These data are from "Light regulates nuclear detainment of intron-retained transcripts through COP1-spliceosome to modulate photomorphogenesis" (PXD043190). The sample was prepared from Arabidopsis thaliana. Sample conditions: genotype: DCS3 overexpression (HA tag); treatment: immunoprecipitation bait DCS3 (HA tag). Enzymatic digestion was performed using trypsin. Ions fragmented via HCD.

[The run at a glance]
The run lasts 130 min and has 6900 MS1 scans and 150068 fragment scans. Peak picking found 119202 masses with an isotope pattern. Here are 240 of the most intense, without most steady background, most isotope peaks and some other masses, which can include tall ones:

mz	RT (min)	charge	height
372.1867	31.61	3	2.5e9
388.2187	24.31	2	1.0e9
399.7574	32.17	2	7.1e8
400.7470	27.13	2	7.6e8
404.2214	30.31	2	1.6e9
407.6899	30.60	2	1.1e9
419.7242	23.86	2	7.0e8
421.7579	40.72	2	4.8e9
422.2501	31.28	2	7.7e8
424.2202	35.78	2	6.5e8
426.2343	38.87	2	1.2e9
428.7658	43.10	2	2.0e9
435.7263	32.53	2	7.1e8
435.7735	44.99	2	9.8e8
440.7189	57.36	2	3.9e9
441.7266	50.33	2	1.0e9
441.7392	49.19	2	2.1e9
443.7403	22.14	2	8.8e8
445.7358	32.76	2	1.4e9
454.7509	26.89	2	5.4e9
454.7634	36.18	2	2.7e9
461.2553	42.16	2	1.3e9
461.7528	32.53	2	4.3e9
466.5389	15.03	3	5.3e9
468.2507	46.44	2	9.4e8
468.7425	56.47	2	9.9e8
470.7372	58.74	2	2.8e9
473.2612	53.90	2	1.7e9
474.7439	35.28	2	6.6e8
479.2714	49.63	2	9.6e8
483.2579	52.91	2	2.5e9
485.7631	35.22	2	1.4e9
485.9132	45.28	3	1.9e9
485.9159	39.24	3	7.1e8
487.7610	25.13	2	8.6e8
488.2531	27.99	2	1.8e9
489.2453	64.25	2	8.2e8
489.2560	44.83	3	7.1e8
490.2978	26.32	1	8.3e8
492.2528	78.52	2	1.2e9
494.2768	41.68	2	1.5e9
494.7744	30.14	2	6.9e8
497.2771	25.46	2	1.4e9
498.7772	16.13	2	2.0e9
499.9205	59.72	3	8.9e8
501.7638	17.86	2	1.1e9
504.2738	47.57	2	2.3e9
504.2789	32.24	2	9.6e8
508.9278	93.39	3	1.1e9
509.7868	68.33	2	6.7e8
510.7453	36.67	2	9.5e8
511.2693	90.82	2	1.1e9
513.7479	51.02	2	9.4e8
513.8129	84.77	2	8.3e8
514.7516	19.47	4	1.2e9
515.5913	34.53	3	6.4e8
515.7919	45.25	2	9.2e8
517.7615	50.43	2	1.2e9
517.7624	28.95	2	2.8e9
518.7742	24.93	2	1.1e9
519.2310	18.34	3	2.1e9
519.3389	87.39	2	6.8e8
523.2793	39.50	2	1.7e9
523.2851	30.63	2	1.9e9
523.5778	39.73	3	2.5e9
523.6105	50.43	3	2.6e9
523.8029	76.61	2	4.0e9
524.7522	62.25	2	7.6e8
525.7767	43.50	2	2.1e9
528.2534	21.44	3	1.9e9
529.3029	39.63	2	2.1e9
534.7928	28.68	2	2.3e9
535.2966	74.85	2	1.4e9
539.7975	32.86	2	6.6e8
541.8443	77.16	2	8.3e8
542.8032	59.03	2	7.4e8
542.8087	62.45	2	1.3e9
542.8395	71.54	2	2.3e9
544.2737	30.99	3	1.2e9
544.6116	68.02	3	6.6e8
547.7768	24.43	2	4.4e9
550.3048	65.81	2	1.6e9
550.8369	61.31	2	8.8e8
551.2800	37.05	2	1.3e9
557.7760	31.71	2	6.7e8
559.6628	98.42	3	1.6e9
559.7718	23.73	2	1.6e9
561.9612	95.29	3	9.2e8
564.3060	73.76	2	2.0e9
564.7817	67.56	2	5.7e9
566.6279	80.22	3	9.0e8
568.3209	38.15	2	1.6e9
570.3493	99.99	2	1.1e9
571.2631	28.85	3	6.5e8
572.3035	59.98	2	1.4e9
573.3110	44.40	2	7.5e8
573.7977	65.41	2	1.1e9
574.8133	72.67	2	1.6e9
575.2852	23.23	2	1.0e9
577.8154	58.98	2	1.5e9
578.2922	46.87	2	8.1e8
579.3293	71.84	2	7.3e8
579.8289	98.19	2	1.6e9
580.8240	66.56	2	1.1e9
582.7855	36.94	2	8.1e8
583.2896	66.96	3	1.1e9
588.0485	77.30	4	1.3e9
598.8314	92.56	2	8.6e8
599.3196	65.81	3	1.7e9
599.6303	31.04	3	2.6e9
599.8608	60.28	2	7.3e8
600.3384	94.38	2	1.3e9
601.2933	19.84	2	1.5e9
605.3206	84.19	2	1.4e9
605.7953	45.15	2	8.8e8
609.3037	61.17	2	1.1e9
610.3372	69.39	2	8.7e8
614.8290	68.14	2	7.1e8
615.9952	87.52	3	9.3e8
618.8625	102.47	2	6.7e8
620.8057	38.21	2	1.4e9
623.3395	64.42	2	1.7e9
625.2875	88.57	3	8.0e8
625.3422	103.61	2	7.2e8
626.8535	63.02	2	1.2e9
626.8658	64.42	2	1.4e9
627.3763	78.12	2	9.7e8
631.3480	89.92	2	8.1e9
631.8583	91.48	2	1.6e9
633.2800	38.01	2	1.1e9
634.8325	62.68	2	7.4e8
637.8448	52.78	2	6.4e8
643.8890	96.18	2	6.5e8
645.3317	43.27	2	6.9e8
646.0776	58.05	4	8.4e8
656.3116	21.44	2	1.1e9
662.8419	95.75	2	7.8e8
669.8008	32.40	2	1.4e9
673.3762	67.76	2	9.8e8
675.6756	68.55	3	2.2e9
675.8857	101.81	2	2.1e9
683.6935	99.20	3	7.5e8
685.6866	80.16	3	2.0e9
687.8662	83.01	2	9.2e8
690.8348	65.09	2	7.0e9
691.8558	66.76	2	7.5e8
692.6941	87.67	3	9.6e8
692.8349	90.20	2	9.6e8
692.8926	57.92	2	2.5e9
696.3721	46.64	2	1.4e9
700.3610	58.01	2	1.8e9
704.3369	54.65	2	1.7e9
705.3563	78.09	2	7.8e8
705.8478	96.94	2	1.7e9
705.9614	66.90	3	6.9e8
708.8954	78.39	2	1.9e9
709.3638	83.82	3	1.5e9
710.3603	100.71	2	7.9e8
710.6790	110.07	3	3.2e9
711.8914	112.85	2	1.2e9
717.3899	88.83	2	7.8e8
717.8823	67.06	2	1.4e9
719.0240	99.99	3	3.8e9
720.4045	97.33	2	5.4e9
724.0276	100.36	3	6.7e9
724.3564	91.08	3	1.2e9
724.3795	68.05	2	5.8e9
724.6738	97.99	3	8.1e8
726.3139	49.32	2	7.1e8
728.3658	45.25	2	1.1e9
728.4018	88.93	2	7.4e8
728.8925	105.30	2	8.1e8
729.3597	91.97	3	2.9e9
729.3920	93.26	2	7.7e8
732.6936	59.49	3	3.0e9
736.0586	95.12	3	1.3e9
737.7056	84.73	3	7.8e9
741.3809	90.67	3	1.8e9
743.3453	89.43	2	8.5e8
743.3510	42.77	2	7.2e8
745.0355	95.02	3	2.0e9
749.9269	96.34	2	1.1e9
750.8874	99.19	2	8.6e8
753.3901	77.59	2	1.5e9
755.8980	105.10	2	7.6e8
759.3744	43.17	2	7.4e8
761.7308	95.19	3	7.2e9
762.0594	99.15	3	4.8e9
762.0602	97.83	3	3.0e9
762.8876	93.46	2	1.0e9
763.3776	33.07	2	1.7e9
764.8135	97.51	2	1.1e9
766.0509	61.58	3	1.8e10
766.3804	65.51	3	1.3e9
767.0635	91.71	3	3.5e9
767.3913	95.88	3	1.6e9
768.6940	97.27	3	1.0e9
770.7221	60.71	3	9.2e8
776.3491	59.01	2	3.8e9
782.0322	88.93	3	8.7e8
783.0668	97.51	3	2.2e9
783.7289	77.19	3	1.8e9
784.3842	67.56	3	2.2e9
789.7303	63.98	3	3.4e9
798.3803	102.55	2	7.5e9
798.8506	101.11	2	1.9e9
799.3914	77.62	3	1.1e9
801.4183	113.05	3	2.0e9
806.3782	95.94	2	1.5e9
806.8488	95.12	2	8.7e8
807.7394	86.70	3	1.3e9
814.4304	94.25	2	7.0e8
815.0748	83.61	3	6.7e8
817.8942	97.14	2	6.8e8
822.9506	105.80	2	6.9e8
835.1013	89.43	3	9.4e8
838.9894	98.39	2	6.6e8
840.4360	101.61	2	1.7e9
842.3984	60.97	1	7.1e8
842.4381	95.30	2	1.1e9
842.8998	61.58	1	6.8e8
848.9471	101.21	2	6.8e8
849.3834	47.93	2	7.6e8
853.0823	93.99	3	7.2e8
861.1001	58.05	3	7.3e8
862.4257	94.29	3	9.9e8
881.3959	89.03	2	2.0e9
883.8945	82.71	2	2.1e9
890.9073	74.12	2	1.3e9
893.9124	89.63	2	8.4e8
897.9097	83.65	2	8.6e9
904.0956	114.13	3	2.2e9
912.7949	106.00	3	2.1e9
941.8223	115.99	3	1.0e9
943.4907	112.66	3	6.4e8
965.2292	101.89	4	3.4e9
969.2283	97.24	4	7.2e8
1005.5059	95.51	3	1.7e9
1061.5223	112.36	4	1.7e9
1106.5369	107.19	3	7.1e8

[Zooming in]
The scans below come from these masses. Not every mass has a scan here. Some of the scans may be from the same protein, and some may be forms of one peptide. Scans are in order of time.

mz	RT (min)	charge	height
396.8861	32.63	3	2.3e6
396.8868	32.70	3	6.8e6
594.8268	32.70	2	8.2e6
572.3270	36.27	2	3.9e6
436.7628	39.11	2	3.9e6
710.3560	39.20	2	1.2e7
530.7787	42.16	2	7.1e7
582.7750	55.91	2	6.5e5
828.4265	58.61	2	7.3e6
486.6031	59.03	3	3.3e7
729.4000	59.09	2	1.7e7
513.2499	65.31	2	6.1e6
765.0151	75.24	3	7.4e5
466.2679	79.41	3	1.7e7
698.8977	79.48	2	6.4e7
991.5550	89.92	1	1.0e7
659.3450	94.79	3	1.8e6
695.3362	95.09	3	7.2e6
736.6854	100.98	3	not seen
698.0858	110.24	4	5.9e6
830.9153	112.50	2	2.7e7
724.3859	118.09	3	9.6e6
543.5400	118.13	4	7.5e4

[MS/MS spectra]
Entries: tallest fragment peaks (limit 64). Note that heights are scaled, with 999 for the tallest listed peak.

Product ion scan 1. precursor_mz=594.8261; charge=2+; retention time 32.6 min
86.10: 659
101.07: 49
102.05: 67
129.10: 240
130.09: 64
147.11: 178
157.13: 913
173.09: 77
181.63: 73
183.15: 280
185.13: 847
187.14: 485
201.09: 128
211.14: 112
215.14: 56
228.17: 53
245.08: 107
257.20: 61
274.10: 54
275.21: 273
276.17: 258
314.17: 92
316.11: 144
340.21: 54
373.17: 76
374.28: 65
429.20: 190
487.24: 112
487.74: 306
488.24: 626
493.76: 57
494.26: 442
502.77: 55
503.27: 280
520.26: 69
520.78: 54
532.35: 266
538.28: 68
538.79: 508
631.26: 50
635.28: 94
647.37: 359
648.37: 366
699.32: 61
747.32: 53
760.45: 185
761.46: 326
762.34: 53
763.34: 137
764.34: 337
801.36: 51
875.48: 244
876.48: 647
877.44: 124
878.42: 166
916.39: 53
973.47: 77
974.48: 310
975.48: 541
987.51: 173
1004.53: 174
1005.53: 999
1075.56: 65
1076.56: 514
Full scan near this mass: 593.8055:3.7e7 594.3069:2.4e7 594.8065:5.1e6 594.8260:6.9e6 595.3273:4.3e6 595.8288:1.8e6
Leading candidate: LAEDIDSAVKK
Match confidence: very strong
Source protein: ATP-dependent zinc metalloprotease FTSH 2, chloroplastic (FTSH2, O80860)
Peak identities:
157.13 a2
185.13 b2
86.10 imm L/I
647.37 y6
275.21 y2
532.35 y5
875.48 y8
129.10 y1-H2O
429.20 b4
760.45 y7
147.11 y1
1004.53 y9
987.51 y9-NH3
316.11 internal AED
314.17 b3
373.17 internal DSAV
538.28 y10++
102.05 imm E
1075.56 y10
374.28 y3
130.09 y1-NH3
257.20 y2-H2O
493.76 y9-H2O++
502.77 y9++
274.10 internal DSA

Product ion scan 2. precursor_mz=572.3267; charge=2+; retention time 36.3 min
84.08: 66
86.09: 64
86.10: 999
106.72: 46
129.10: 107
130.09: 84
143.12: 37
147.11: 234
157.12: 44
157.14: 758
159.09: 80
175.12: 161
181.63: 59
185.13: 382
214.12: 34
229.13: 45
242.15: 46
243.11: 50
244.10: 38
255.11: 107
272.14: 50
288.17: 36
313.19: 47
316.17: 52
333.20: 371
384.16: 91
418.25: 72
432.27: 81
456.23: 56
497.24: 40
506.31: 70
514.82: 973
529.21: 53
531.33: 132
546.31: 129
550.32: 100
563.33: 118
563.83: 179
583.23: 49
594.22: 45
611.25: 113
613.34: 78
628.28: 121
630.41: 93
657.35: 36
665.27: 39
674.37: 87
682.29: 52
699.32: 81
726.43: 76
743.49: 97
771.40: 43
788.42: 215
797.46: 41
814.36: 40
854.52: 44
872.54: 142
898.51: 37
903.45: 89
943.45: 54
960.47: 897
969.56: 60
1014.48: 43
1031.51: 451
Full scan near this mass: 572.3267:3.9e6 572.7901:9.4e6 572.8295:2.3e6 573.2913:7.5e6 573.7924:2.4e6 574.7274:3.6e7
Leading candidate: DRELVIATAR
Match confidence: very strong
Source protein: Zinc finger CCCH domain-containing protein 33 (ZFN1, Q8GXX7)
Peak identities:
86.10 imm L/I
514.82 y9++
563.83 p-NH3++
175.12 y1
872.54 y8
531.33 y5
563.33 p-H2O++
255.11 b2-NH3
743.49 y7
630.41 y6
384.16 b3-NH3
613.34 b5
726.43 b6
418.25 y4
506.31 y9-NH3++
272.14 b2
229.13 y2-NH3
854.52 y8-H2O
797.46 b7
497.24 b4-NH3
898.51 b8

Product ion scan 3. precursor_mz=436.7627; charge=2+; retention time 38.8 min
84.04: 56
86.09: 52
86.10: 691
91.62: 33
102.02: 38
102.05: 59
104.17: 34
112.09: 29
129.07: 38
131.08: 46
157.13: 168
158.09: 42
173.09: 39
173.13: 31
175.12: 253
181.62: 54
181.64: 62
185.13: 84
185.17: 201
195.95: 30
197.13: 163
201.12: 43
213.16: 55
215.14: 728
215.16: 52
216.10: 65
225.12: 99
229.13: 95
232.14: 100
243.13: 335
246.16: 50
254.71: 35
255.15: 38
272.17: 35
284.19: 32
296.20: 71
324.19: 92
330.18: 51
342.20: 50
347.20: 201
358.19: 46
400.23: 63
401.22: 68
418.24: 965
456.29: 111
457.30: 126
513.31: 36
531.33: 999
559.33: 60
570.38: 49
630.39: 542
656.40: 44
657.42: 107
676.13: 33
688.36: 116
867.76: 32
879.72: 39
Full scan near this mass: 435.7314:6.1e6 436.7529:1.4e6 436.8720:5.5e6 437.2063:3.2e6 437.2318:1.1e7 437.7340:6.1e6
Compared with scan 2, this peptide measures about 271.13 Da lighter. Recurring here: scan 2's y1, y4, y5 and y6.
Leading candidate: ELVIATAR
Match confidence: very strong
Source protein: Zinc finger CCCH domain-containing protein 33 (ZFN1, Q8GXX7)
Peak identities:
531.33 y5
418.24 y4
215.14 a2
86.10 imm L/I
630.39 y6
243.13 b2
175.12 y1
185.17 internal LV-CO
347.20 y3
157.13 internal IA-CO
225.12 b2-H2O
229.13 y2-NH3
324.19 b3-H2O
185.13 internal IA
401.22 y4-NH3
400.23 y4-H2O
102.05 a1
84.04 imm E-H2O
213.16 internal LV
330.18 y3-NH3
342.20 b3
246.16 y2
158.09 y1-NH3
173.09 internal AT
513.31 y5-H2O
112.09 imm R-NH3

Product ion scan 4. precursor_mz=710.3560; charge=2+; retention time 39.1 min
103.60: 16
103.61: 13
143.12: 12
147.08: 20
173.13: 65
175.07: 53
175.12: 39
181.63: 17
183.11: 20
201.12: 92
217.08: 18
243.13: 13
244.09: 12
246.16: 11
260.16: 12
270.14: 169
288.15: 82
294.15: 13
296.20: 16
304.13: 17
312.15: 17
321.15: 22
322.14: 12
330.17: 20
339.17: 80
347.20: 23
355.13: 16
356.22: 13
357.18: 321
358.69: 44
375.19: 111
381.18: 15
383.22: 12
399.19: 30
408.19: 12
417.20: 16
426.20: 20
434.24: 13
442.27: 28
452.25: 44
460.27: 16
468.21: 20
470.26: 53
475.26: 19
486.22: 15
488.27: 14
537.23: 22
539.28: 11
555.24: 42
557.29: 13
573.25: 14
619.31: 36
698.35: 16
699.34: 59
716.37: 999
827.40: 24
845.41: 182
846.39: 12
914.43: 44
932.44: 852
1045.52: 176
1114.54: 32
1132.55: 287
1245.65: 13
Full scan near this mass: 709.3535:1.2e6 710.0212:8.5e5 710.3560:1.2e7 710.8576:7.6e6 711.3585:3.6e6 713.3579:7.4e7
Leading candidate: SSISISEPGSQTAR
Match confidence: very strong
Source protein: Uncharacterized protein At4g15545 (At4g15545, Q93W28)
Peak identities:
716.37 y7
932.44 y9
357.18 b4-H2O
1132.55 y11
845.41 y8
1045.52 y10
270.14 b3-H2O
375.19 b4
201.12 internal SI
288.15 b3
173.13 internal SI-CO
699.34 y7-NH3
470.26 b5-H2O
175.07 b2
358.69 y7++
914.43 y9-H2O
175.12 y1
619.31 y6
1114.54 y11-H2O
827.40 y8-H2O
347.20 y3
183.11 internal SI-H2O
147.08 a2
330.17 internal ISE
475.26 y4
217.08 internal SE
312.15 internal ISE-H2O
417.20 internal SISE
698.35 y7-H2O
460.27 a5
488.27 b5
557.29 b6-H2O
1245.65 y12
260.16 a3
246.16 y2

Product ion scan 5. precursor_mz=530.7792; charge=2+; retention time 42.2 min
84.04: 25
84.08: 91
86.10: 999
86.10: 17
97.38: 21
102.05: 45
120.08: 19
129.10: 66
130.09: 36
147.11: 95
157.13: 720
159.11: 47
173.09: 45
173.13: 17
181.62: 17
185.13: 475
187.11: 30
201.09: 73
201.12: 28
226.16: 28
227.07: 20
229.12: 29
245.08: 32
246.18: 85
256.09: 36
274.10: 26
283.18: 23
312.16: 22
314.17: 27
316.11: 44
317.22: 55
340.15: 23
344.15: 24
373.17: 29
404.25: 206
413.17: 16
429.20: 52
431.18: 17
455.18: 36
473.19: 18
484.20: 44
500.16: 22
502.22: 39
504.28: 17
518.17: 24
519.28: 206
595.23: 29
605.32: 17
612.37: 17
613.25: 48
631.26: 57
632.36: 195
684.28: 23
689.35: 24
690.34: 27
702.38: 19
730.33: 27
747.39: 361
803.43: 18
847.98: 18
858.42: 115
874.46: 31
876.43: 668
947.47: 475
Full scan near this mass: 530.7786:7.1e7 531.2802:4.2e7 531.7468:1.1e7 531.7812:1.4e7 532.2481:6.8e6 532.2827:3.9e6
Relative to scan 1, this peptide measures about 128.09 Da lighter. Recurring here: that scan's b2, b3, b4 and y1. Shifted by that mass: scan 1's y3 to 246.18 (y2 here), y5 to 404.25 (y4 here), y6 to 519.28 (y5 here), y7 to 632.36 (y6 here), y8 to 747.39 (y7 here).
Leading candidate: LAEDIDSAVK
Match confidence: very strong
Source protein: ATP-dependent zinc metalloprotease FTSH 2, chloroplastic (FTSH2, O80860)
Peak identities:
86.10 imm L/I
157.13 a2
876.43 y8
185.13 b2
947.47 y9
747.39 y7
519.28 y5
404.25 y4
632.36 y6
858.42 y8-H2O
147.11 y1
84.08 imm K-NH3
246.18 y2
201.09 internal AE
129.10 y1-H2O
317.22 y3
429.20 b4
173.09 internal AE-CO
102.05 imm E
316.11 internal AED
130.09 y1-NH3
256.09 internal DSA-H2O
245.08 internal ED
229.12 internal DI
373.17 internal DSAV
201.12 internal DI-CO
314.17 b3
274.10 internal DSA
84.04 imm E-H2O
344.15 internal DID
227.07 internal ED-H2O
473.19 internal EDID
431.18 internal DIDS

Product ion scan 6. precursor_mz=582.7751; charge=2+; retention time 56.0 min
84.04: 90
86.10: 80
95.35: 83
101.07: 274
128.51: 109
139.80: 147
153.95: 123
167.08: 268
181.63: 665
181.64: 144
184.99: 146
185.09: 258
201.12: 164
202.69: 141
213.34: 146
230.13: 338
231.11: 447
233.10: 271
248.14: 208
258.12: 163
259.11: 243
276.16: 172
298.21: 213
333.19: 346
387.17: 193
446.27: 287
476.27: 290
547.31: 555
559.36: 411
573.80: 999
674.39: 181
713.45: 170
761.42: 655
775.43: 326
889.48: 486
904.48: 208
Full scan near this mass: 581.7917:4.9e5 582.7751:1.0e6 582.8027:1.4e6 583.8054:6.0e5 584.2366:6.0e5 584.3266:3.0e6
Leading candidate: EMEDIASLEK
Match confidence: strong
Source protein: Dynamin-like protein ARC5 (ARC5, Q84N64)
Peak identities:
547.31 y5
775.43 y7
476.27 y4
233.10 a2
276.16 y2
84.04 imm E-H2O
86.10 imm L/I

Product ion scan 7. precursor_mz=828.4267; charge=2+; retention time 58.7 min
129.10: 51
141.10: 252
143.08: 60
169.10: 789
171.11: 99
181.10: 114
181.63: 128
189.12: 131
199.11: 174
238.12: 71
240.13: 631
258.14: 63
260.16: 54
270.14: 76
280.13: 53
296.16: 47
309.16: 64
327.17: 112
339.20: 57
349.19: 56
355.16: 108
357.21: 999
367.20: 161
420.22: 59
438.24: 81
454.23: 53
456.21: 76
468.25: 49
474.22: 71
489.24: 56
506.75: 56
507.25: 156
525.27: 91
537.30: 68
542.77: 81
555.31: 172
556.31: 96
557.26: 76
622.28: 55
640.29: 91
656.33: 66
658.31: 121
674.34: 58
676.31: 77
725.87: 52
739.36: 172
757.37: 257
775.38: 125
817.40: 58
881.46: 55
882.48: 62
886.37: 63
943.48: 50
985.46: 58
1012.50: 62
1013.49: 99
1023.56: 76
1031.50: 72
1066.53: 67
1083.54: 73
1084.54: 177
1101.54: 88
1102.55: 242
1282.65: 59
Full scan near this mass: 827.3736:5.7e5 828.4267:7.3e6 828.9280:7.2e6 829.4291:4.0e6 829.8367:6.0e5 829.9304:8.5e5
Leading candidate: VPSSTTTTPASAPTPAAV
Match confidence: strong
Source protein: ATP-dependent zinc metalloprotease FTSH 2, chloroplastic (FTSH2, O80860)
Peak identities:
357.21 y4
240.13 internal PAA
757.37 b8-H2O
555.31 y6
367.20 internal APTP
189.12 y2
775.38 b8
327.17 internal PASA
171.11 y2-H2O
525.27 internal PASAPT
1101.54 b12
438.24 internal PTPAA
270.14 internal TPA
1083.54 b12-H2O
474.22 internal PSSTT
537.30 y6-H2O
656.33 b7-H2O
1012.50 b11-H2O
674.34 b7
339.20 y4-H2O
881.46 y10
260.16 y3
454.23 b5-H2O
943.48 b10
296.16 internal PTP

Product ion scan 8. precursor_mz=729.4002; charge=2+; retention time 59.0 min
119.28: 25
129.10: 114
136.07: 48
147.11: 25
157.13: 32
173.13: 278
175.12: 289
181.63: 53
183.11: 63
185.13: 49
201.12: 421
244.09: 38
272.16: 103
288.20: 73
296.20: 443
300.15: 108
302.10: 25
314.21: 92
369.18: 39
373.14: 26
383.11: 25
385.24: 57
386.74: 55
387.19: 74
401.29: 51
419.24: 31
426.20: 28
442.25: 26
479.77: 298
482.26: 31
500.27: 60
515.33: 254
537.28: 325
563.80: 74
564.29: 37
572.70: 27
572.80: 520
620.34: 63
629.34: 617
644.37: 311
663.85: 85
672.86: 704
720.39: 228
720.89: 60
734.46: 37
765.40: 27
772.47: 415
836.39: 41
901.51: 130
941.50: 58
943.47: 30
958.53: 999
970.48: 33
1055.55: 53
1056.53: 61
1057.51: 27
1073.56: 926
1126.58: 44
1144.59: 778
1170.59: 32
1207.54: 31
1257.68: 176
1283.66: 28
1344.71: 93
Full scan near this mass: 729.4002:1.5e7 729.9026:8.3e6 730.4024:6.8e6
Leading candidate: LSLADGEKENLIR
Match confidence: very strong
Source protein: Uncharacterized protein At4g15545 (At4g15545, Q93W28)
Peak identities:
958.53 y8
1073.56 y9
1144.59 y10
672.86 y12++
629.34 y11++
572.80 y10++
296.20 b3-H2O
201.12 b2
772.47 y6
537.28 y9++
644.37 y5
479.77 y8++
175.12 y1
173.13 a2
515.33 y4
720.39 p-H2O++
1257.68 y11
901.51 y7
300.15 internal LAD
272.16 internal SLA
1344.71 y12
314.21 b3
663.85 y12-H2O++
387.19 internal EKE
563.80 y10-H2O++
288.20 y2
620.34 y11-H2O++
183.11 b2-H2O
1056.53 y9-NH3
500.27 b5
720.89 p-NH3++
941.50 y8-NH3
385.24 b4
386.74 y6++
1055.55 y9-H2O
401.29 y3
185.13 internal LA
1126.58 y10-H2O
369.18 internal EKE-H2O
244.09 internal EN
564.29 y10-NH3++
157.13 internal LA-CO
1170.59 b11
482.26 b5-H2O
943.47 b9
1057.51 b10
373.14 internal ADGE
442.25 y7-H2O++
302.10 internal DGE

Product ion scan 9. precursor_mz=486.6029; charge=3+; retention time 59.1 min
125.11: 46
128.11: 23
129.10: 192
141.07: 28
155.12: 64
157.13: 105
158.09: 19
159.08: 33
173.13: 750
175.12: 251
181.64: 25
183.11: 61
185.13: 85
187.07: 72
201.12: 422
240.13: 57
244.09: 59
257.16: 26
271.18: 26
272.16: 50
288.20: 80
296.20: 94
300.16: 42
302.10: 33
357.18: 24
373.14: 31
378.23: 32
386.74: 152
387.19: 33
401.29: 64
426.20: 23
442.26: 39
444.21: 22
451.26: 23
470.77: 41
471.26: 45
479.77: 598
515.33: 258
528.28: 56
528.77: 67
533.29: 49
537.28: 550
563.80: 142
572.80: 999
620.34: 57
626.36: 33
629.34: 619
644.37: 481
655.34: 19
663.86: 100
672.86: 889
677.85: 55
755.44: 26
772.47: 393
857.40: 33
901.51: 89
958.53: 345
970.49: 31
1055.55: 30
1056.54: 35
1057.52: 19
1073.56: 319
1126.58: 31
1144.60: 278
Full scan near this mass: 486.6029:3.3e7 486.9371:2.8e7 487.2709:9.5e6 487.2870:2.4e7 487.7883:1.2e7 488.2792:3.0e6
Same neutral mass as scan 8, at another charge and at about the same time. Shared peaks include that scan's y8, y8++, y9, y9++, y10, y10++, y11++ and y12++.
Leading candidate: LSLADGEKENLIR
Match confidence: very strong
Source protein: Uncharacterized protein At4g15545 (At4g15545, Q93W28)
Peak identities:
572.80 y10++
672.86 y12++
173.13 a2
629.34 y11++
479.77 y8++
537.28 y9++
644.37 y5
201.12 b2
772.47 y6
958.53 y8
1073.56 y9
1144.60 y10
515.33 y4
175.12 y1
386.74 y6++
563.80 y10-H2O++
157.13 internal LA-CO
663.86 y12-H2O++
296.20 b3-H2O
901.51 y7
185.13 internal LA
288.20 y2
187.07 internal AD
528.77 y9-NH3++
401.29 y3
183.11 b2-H2O
244.09 internal EN
620.34 y11-H2O++
528.28 y9-H2O++
272.16 internal SLA
471.26 y8-NH3++
300.16 internal LAD
470.77 y8-H2O++
442.26 y7-H2O++
1056.54 y9-NH3
159.08 internal AD-CO
626.36 y5-H2O
302.10 internal DGE
387.19 internal EKE
378.23 y6-NH3++
373.14 internal ADGE
1126.58 y10-H2O
1055.55 y9-H2O
271.18 y2-NH3
755.44 y6-NH3
357.18 internal ENL
451.26 y7++
444.21 internal GEKE
158.09 y1-NH3
1057.52 b10

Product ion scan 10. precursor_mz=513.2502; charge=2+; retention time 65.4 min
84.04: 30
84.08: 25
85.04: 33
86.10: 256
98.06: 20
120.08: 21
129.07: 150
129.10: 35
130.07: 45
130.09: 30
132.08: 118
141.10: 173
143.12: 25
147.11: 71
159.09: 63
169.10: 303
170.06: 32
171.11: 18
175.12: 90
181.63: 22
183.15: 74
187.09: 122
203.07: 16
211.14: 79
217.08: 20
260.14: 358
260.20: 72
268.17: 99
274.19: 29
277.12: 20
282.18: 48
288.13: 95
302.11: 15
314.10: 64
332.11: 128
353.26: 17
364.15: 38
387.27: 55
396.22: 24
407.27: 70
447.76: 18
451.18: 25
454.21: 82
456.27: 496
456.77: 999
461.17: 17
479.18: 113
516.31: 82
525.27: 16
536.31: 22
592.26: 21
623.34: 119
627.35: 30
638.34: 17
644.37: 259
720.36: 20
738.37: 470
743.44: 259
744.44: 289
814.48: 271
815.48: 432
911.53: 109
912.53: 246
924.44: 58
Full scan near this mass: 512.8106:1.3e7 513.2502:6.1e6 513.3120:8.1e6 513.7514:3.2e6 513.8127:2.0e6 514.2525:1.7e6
Leading candidate: TWDSEFIK
Match confidence: very strong
Source protein: SKP1-like protein 1B (SKP1B, Q9FHW7)
Peak identities:
738.37 y6
260.14 a2
86.10 imm L/I
332.11 internal DSE
623.34 y5
479.18 internal DSEF
288.13 b2
454.21 y7-NH3++
260.20 y2
147.11 y1
407.27 y3
314.10 internal DSE-H2O
159.09 imm W
924.44 y7
364.15 internal SEF
129.10 y1-H2O
130.09 y1-NH3
84.04 imm E-H2O
84.08 imm K-NH3
536.31 y4
120.08 imm F
720.36 y6-H2O
Probably mixed in: IPAVQELVR (2+), giving y1 175.12, b2 211.14, y2 274.19, b3 282.18, y3 387.27, y4 516.31, y5 644.37, y6 743.44, y7 814.48, y8 911.53

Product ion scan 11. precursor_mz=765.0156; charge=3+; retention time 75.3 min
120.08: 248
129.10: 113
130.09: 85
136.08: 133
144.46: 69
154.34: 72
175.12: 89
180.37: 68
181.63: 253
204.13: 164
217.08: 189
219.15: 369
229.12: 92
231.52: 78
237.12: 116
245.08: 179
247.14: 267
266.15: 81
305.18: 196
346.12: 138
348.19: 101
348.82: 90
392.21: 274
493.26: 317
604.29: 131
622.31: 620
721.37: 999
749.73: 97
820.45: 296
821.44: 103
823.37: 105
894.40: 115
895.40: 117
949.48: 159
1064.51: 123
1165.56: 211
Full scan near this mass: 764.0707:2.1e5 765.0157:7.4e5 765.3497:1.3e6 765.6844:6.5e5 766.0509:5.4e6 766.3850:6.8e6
Leading candidate: VFTYDNTASETDEVVETSTGK
Match confidence: very strong
Source protein: Zinc finger CCCH domain-containing protein 33 (ZFN1, Q8GXX7)
Peak identities:
721.37 y7
622.31 y6
219.15 a2
493.26 y5
820.45 y8
392.21 y4
247.14 b2
120.08 imm F
1165.56 y11
305.18 y3
217.08 internal SE
245.08 internal DE
204.13 y2
949.48 y9
346.12 internal ETD
136.08 imm Y
604.29 y6-H2O
1064.51 y10
895.40 b8-H2O 13C
894.40 b8-H2O
129.10 y1-H2O
823.37 b7-H2O
348.19 b3
229.12 internal EV
130.09 y1-NH3

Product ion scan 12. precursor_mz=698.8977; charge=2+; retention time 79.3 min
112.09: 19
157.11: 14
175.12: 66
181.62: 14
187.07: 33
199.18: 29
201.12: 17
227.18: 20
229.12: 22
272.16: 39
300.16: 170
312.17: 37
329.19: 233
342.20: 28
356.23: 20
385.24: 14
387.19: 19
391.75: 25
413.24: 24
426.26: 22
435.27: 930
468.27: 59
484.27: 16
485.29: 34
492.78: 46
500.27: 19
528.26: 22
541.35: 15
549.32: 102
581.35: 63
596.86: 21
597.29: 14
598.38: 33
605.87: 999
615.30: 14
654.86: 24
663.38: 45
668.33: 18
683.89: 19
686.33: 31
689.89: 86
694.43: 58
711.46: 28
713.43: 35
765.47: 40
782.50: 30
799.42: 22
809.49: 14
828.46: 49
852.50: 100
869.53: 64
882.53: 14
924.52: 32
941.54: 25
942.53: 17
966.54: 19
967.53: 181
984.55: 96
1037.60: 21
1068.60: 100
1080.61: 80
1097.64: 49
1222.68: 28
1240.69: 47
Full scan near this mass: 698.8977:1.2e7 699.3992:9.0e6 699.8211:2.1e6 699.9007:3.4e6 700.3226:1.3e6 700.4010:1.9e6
Leading candidate: ADILDSALLRPGR
Match confidence: very strong
Source protein: ATP-dependent zinc metalloprotease FTSH 2, chloroplastic (FTSH2, O80860) (or a close relative)
Peak identities:
605.87 y11++
435.27 y8++
329.19 y3
967.53 y9-NH3
300.16 b3
549.32 y10++
852.50 y8-NH3
1068.60 b10
984.55 y9
689.89 p-H2O++
1080.61 y10-NH3
175.12 y1
869.53 y8
581.35 y5-NH3
468.27 y4-NH3
694.43 y6-NH3
1097.64 y10
492.78 y9++
663.38 y12++
765.47 y7-NH3
272.16 a3
312.17 y3-NH3
485.29 y4
598.38 y5
187.07 b2
686.33 b7
782.50 y7
199.18 internal IL-CO
711.46 y6
1222.68 b12
342.20 internal DIL
391.75 y7++
413.24 b4
654.86 y12-NH3++
799.42 b8
426.26 y8-H2O++
528.26 b5
229.12 internal DI
596.86 y11-H2O++
356.23 y6++
227.18 internal IL
500.27 a5
966.54 y9-H2O
387.19 internal LDSA
112.09 imm R-NH3
668.33 b7-H2O
201.12 internal DI-CO
484.27 y9-NH3++
385.24 a4
597.29 b6-H2O
615.30 b6
157.11 y1-H2O

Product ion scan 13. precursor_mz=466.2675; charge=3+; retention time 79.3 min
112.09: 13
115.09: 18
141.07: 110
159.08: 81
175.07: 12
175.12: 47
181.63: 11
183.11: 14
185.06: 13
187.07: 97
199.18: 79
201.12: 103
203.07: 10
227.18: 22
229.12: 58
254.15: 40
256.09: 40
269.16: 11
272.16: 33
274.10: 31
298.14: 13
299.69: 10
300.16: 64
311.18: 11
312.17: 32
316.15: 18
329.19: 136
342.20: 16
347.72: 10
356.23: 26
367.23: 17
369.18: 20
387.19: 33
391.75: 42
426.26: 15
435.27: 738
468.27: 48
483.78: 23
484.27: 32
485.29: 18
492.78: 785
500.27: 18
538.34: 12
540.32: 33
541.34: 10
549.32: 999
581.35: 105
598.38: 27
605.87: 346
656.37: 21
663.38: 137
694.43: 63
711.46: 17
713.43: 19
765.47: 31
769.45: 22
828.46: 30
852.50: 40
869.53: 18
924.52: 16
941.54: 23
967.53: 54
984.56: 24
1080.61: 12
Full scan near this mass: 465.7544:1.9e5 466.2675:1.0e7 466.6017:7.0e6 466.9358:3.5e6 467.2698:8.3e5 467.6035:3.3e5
The same neutral mass as scan 12, in a different charge state and at about the same time. Shared peaks include that scan's y7++, y8, y8++, y9, y9++, y10++, y11++ and y12++.
Leading candidate: ADILDSALLRPGR
Match confidence: very strong
Source protein: ATP-dependent zinc metalloprotease FTSH 2, chloroplastic (FTSH2, O80860) (or a close relative)
Peak identities:
549.32 y10++
492.78 y9++
435.27 y8++
605.87 y11++
663.38 y12++
329.19 y3
581.35 y5-NH3
201.12 internal DI-CO
187.07 b2
159.08 a2
199.18 internal IL-CO
300.16 b3
694.43 y6-NH3
229.12 internal DI
967.53 y9-NH3
468.27 y4-NH3
175.12 y1
391.75 y7++
256.09 internal DSA-H2O
852.50 y8-NH3
540.32 y10-H2O++
272.16 a3
387.19 internal LDSA
312.17 y3-NH3
484.27 y9-NH3++
274.10 internal DSA
765.47 y7-NH3
598.38 y5
356.23 y6++
984.56 y9
483.78 y9-H2O++
227.18 internal IL
316.15 internal LDS
869.53 y8
485.29 y4
711.46 y6
342.20 internal DIL
426.26 y8-H2O++
112.09 imm R-NH3
185.06 internal DS-H2O
298.14 internal LDS-H2O
1080.61 y10-NH3
175.07 internal DS-CO
311.18 y3-H2O
203.07 internal DS
347.72 y6-NH3++
299.69 y5++

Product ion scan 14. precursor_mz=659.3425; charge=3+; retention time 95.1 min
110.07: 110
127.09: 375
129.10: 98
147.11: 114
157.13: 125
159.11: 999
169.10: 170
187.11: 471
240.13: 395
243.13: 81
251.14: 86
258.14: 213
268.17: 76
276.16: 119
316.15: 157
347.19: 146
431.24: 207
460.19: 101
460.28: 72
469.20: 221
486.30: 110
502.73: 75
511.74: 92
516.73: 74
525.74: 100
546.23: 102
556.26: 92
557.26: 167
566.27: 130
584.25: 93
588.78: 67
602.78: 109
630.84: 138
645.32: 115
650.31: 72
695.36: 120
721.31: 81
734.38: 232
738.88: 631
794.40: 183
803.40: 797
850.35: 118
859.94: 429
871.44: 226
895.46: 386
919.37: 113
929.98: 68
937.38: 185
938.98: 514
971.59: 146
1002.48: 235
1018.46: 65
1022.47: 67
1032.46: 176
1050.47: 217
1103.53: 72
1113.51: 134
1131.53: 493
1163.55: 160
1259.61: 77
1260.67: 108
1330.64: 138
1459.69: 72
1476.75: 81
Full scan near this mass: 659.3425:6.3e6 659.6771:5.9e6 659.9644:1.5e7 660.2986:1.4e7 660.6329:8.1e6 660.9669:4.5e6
Leading candidate: VSALESESSDLRELLAEK
Match confidence: very strong
Source protein: Uncharacterized protein At4g15545 (At4g15545, Q93W28)
Peak identities:
159.11 a2
803.40 y14++
738.88 y13++
938.98 y17++
187.11 b2
859.94 y15++
240.13 b3-H2O
895.46 y16++
258.14 b3
794.40 y14-H2O++
169.10 b2-H2O
316.15 internal SDL
347.19 y3
971.59 y8
630.84 y11++
695.36 y12++
276.16 y2
147.11 y1
486.30 y8++
1260.67 y11
129.10 y1-H2O
243.13 internal LE
1476.75 y13
460.28 y4
929.98 y17-H2O++

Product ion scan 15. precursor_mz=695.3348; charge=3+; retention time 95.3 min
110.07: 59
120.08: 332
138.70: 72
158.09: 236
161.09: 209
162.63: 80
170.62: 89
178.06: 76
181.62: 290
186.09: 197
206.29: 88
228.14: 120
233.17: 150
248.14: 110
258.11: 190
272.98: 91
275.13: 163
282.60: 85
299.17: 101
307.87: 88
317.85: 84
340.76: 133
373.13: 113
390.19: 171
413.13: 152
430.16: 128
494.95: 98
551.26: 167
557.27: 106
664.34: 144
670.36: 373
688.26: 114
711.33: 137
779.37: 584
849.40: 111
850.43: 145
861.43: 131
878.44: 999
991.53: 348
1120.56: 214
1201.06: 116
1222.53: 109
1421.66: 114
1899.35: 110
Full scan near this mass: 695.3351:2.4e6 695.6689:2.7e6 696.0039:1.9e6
Leading candidate: none found

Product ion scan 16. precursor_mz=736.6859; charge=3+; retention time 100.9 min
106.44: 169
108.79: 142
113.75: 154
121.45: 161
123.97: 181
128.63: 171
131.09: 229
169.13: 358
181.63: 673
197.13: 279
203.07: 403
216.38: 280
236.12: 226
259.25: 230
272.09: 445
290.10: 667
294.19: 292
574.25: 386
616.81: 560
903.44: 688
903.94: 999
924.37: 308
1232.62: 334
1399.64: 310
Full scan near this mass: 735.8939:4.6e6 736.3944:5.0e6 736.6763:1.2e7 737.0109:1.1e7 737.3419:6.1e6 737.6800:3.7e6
Leading candidate: SDSLPVFDDPGRDGDDLLFK
Match confidence: strong
Source protein: Auxilin-related protein 1 (AUXI1, Q9SU08)
Peak identities:
903.94 y16++ 13C
903.44 y16++
290.10 b3
616.81 y11++
272.09 b3-H2O
203.07 b2
574.25 internal PVFDD
1232.62 y11
294.19 y2

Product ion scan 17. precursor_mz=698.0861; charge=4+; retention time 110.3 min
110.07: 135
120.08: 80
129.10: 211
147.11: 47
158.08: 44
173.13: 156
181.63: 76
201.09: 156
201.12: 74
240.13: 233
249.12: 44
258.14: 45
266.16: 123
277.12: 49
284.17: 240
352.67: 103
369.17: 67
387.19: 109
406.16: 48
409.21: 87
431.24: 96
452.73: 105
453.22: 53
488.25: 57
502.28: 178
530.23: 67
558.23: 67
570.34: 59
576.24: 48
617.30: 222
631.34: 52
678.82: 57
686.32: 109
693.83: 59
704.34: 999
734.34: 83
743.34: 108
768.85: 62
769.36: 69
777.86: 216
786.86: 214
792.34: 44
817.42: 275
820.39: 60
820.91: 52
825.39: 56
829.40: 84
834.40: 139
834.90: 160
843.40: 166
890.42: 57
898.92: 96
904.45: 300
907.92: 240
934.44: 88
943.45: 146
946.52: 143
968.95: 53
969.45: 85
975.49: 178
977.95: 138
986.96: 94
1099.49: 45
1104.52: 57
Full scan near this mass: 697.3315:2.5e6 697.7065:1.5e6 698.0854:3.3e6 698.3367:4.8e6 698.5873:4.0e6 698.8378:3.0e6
Leading candidate: EKEFEELQSHVESLEASLSDAFHK
Match confidence: very strong
Source protein: Uncharacterized protein At4g15545 (At4g15545, Q93W28)
Peak identities:
704.34 y6
904.45 y8
817.42 y7
284.17 y2
907.92 b15++
240.13 b2-H2O
617.30 y5
777.86 b13-H2O++
786.86 b13++
129.10 y1-H2O
975.49 y9
502.28 y4
843.40 b14++
834.90 b14-H2O++ 13C
201.09 internal EA
173.13 internal SL-CO
943.45 b16++
834.40 b14-H2O++
977.95 b17-H2O++
110.07 imm H
266.16 y2-H2O
387.19 b3
686.32 y6-H2O
743.34 b12++
452.73 y8++
352.67 y6++
898.92 b15-H2O++
431.24 y3
986.96 b17++
934.44 b16-H2O++
409.21 y7++
734.34 b12-H2O++
120.08 imm F
201.12 internal SL
369.17 b3-H2O
693.83 p-NH3++++
678.82 b11++
1104.52 y10
488.25 y9++
277.12 internal EF
406.16 internal EFE
147.11 y1
258.14 b2
249.12 internal EF-CO
792.34 b6

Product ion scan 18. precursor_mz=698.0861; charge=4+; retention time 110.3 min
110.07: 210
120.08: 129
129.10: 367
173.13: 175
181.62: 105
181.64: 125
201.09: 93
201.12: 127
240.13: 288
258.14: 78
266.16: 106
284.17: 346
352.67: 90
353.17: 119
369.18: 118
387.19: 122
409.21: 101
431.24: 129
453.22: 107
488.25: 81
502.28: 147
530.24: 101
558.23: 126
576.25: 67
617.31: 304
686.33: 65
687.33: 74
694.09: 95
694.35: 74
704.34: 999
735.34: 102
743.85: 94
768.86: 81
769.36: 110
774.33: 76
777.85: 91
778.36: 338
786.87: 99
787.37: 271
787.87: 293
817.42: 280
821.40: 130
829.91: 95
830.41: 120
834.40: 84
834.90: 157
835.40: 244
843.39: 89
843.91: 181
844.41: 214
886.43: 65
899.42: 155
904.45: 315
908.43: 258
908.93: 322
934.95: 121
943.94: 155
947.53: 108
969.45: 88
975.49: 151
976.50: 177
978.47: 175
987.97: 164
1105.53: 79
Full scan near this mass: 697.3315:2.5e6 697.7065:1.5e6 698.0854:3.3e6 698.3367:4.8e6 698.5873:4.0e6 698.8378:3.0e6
The same precursor as scan 17 and at about the same time. Recurring here: scan 17's y5, y6, y6++, y7, y7++, y8, y9 and y9++.
Leading candidate: EKEFEELQSHVESLEASLSDAFHK
Match confidence: very strong
Source protein: Uncharacterized protein At4g15545 (At4g15545, Q93W28)
Peak identities:
704.34 y6
129.10 y1-H2O
284.17 y2
904.45 y8
617.31 y5
240.13 b2-H2O
817.42 y7
835.40 y15++
110.07 imm H
976.50 y9 13C
173.13 internal SL-CO
834.90 b14-NH3++
899.42 b15-NH3++
975.49 y9
502.28 y4
431.24 y3
120.08 imm F
201.12 internal SL
387.19 b3
369.18 b3-H2O
266.16 y2-H2O
409.21 y7++
786.87 b13++
201.09 internal EA
777.85 b13-H2O++
352.67 y6++
834.40 b14-H2O++
488.25 y9++
258.14 b2
774.33 b6-H2O
886.43 y8-H2O
686.33 y6-H2O

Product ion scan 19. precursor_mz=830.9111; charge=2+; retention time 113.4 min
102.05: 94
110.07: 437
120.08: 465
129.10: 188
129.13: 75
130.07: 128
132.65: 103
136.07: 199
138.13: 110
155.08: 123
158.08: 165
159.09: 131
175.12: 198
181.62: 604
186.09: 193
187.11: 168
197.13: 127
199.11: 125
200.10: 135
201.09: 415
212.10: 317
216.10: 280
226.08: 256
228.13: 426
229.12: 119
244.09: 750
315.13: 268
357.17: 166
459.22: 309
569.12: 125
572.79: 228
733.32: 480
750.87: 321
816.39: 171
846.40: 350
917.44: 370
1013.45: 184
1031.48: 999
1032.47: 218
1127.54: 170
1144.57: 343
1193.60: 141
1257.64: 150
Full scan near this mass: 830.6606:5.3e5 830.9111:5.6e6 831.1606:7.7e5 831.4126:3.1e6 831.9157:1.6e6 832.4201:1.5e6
Leading candidate: TPGFSGADLANLLNEAA
Match confidence: strong
Source protein: ATP-dependent zinc metalloprotease FTSH 2, chloroplastic (FTSH2, O80860) (or a close relative)
Peak identities:
1031.48 b11
244.09 internal GAD
733.32 b8
120.08 imm F
228.13 a3
917.44 b10
846.40 b9
1144.57 b12
216.10 internal SGA
315.13 internal NEA
1013.45 b11-H2O
1127.54 b12-NH3
357.17 internal LNE
1257.64 b13
199.11 b2
102.05 imm E

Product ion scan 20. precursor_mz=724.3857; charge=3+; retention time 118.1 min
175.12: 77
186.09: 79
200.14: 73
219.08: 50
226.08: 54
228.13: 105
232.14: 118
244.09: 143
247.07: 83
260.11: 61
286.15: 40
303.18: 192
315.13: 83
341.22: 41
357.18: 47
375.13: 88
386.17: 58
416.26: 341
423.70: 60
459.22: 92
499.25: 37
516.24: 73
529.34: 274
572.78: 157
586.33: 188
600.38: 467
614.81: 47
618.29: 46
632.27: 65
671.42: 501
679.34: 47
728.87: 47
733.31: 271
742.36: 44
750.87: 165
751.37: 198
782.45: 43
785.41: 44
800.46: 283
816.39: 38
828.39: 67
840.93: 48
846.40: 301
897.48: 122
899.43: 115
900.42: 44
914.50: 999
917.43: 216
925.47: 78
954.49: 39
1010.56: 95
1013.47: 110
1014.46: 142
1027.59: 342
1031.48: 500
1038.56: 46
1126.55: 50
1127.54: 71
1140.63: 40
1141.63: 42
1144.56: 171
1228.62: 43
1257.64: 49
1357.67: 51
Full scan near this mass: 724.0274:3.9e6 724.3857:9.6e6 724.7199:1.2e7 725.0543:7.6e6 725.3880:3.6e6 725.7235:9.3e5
Against scan 19, the neutral mass is about 510.33 Da heavier. The peaks in common include that scan's b8, b9, b10, b11, b12 and b13.
Leading candidate: TPGFSGADLANLLNEAAILAGR
Match confidence: very strong
Source protein: ATP-dependent zinc metalloprotease FTSH 2, chloroplastic (FTSH2, O80860) (or a close relative)
Peak identities:
914.50 y9
671.42 y7
1031.48 b11
600.38 y6
1027.59 y10
416.26 y4
846.40 b9
800.46 y8
529.34 y5
733.31 b8
917.43 b10
303.18 y3
1144.56 b12
244.09 internal NE
1014.46 b11-NH3
897.48 y9-NH3
232.14 y2
1013.47 b11-H2O
228.13 a3
1010.56 y10-NH3
315.13 internal NEA
186.09 internal AN
175.12 y1
1127.54 b12-NH3
828.39 b9-H2O
386.17 internal NEAA
226.08 internal NE-H2O
1126.55 b12-H2O
1257.64 b13
357.18 internal LNE
618.29 b7
782.45 y8-H2O
341.22 internal NLL
286.15 y3-NH3

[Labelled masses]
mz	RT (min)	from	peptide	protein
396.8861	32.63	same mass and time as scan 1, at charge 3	LAEDIDSAVKK	FTSH2
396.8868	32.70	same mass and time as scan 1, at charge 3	LAEDIDSAVKK	FTSH2
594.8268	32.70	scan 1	LAEDIDSAVKK	FTSH2
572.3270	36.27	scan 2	DRELVIATAR	ZFN1
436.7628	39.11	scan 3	ELVIATAR	ZFN1
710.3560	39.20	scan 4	SSISISEPGSQTAR	At4g15545
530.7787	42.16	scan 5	LAEDIDSAVK	FTSH2
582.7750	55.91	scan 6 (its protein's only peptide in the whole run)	EMEDIASLEK	ARC5 (rests on one peptide)
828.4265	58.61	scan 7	VPSSTTTTPASAPTPAAV	FTSH2
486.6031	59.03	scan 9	LSLADGEKENLIR	At4g15545
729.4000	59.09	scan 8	LSLADGEKENLIR	At4g15545
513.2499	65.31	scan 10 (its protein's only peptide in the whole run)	TWDSEFIK	SKP1B (rests on one peptide)
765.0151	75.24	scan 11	VFTYDNTASETDEVVETSTGK	ZFN1
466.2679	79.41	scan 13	ADILDSALLRPGR	FTSH2 (or a close relative)
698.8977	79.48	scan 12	ADILDSALLRPGR	FTSH2 (or a close relative)
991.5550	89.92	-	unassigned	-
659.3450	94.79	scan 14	VSALESESSDLRELLAEK	At4g15545
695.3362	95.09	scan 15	unassigned	-
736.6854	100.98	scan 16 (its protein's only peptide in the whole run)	SDSLPVFDDPGRDGDDLLFK	AUXI1 (rests on one peptide)
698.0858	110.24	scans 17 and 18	EKEFEELQSHVESLEASLSDAFHK	At4g15545
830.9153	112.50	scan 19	TPGFSGADLANLLNEAA	FTSH2 (or a close relative)
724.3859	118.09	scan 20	TPGFSGADLANLLNEAAILAGR	FTSH2 (or a close relative)
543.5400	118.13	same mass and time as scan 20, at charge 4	TPGFSGADLANLLNEAAILAGR	FTSH2 (or a close relative)

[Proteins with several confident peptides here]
- Scans 1, 5, 7, 12, 13, 19 and 20: 6 peptides of ATP-dependent zinc metalloprotease FTSH 2, chloroplastic (FTSH2, O80860). These scans cover residues 375-387, 428-449, 614-624 and 678-695 of its 695 residues. 3 of the peptides could also come from a close relative.
- Scans 2, 3 and 11: 3 peptides of Zinc finger CCCH domain-containing protein 33 (ZFN1, Q8GXX7). These scans cover residues 68-77 and 349-369 of its 397 residues.
- Scans 4, 8, 9, 14, 17 and 18: 4 peptides of Uncharacterized protein At4g15545 (At4g15545, Q93W28). These scans cover residues 55-109 and 255-268 of its 337 residues.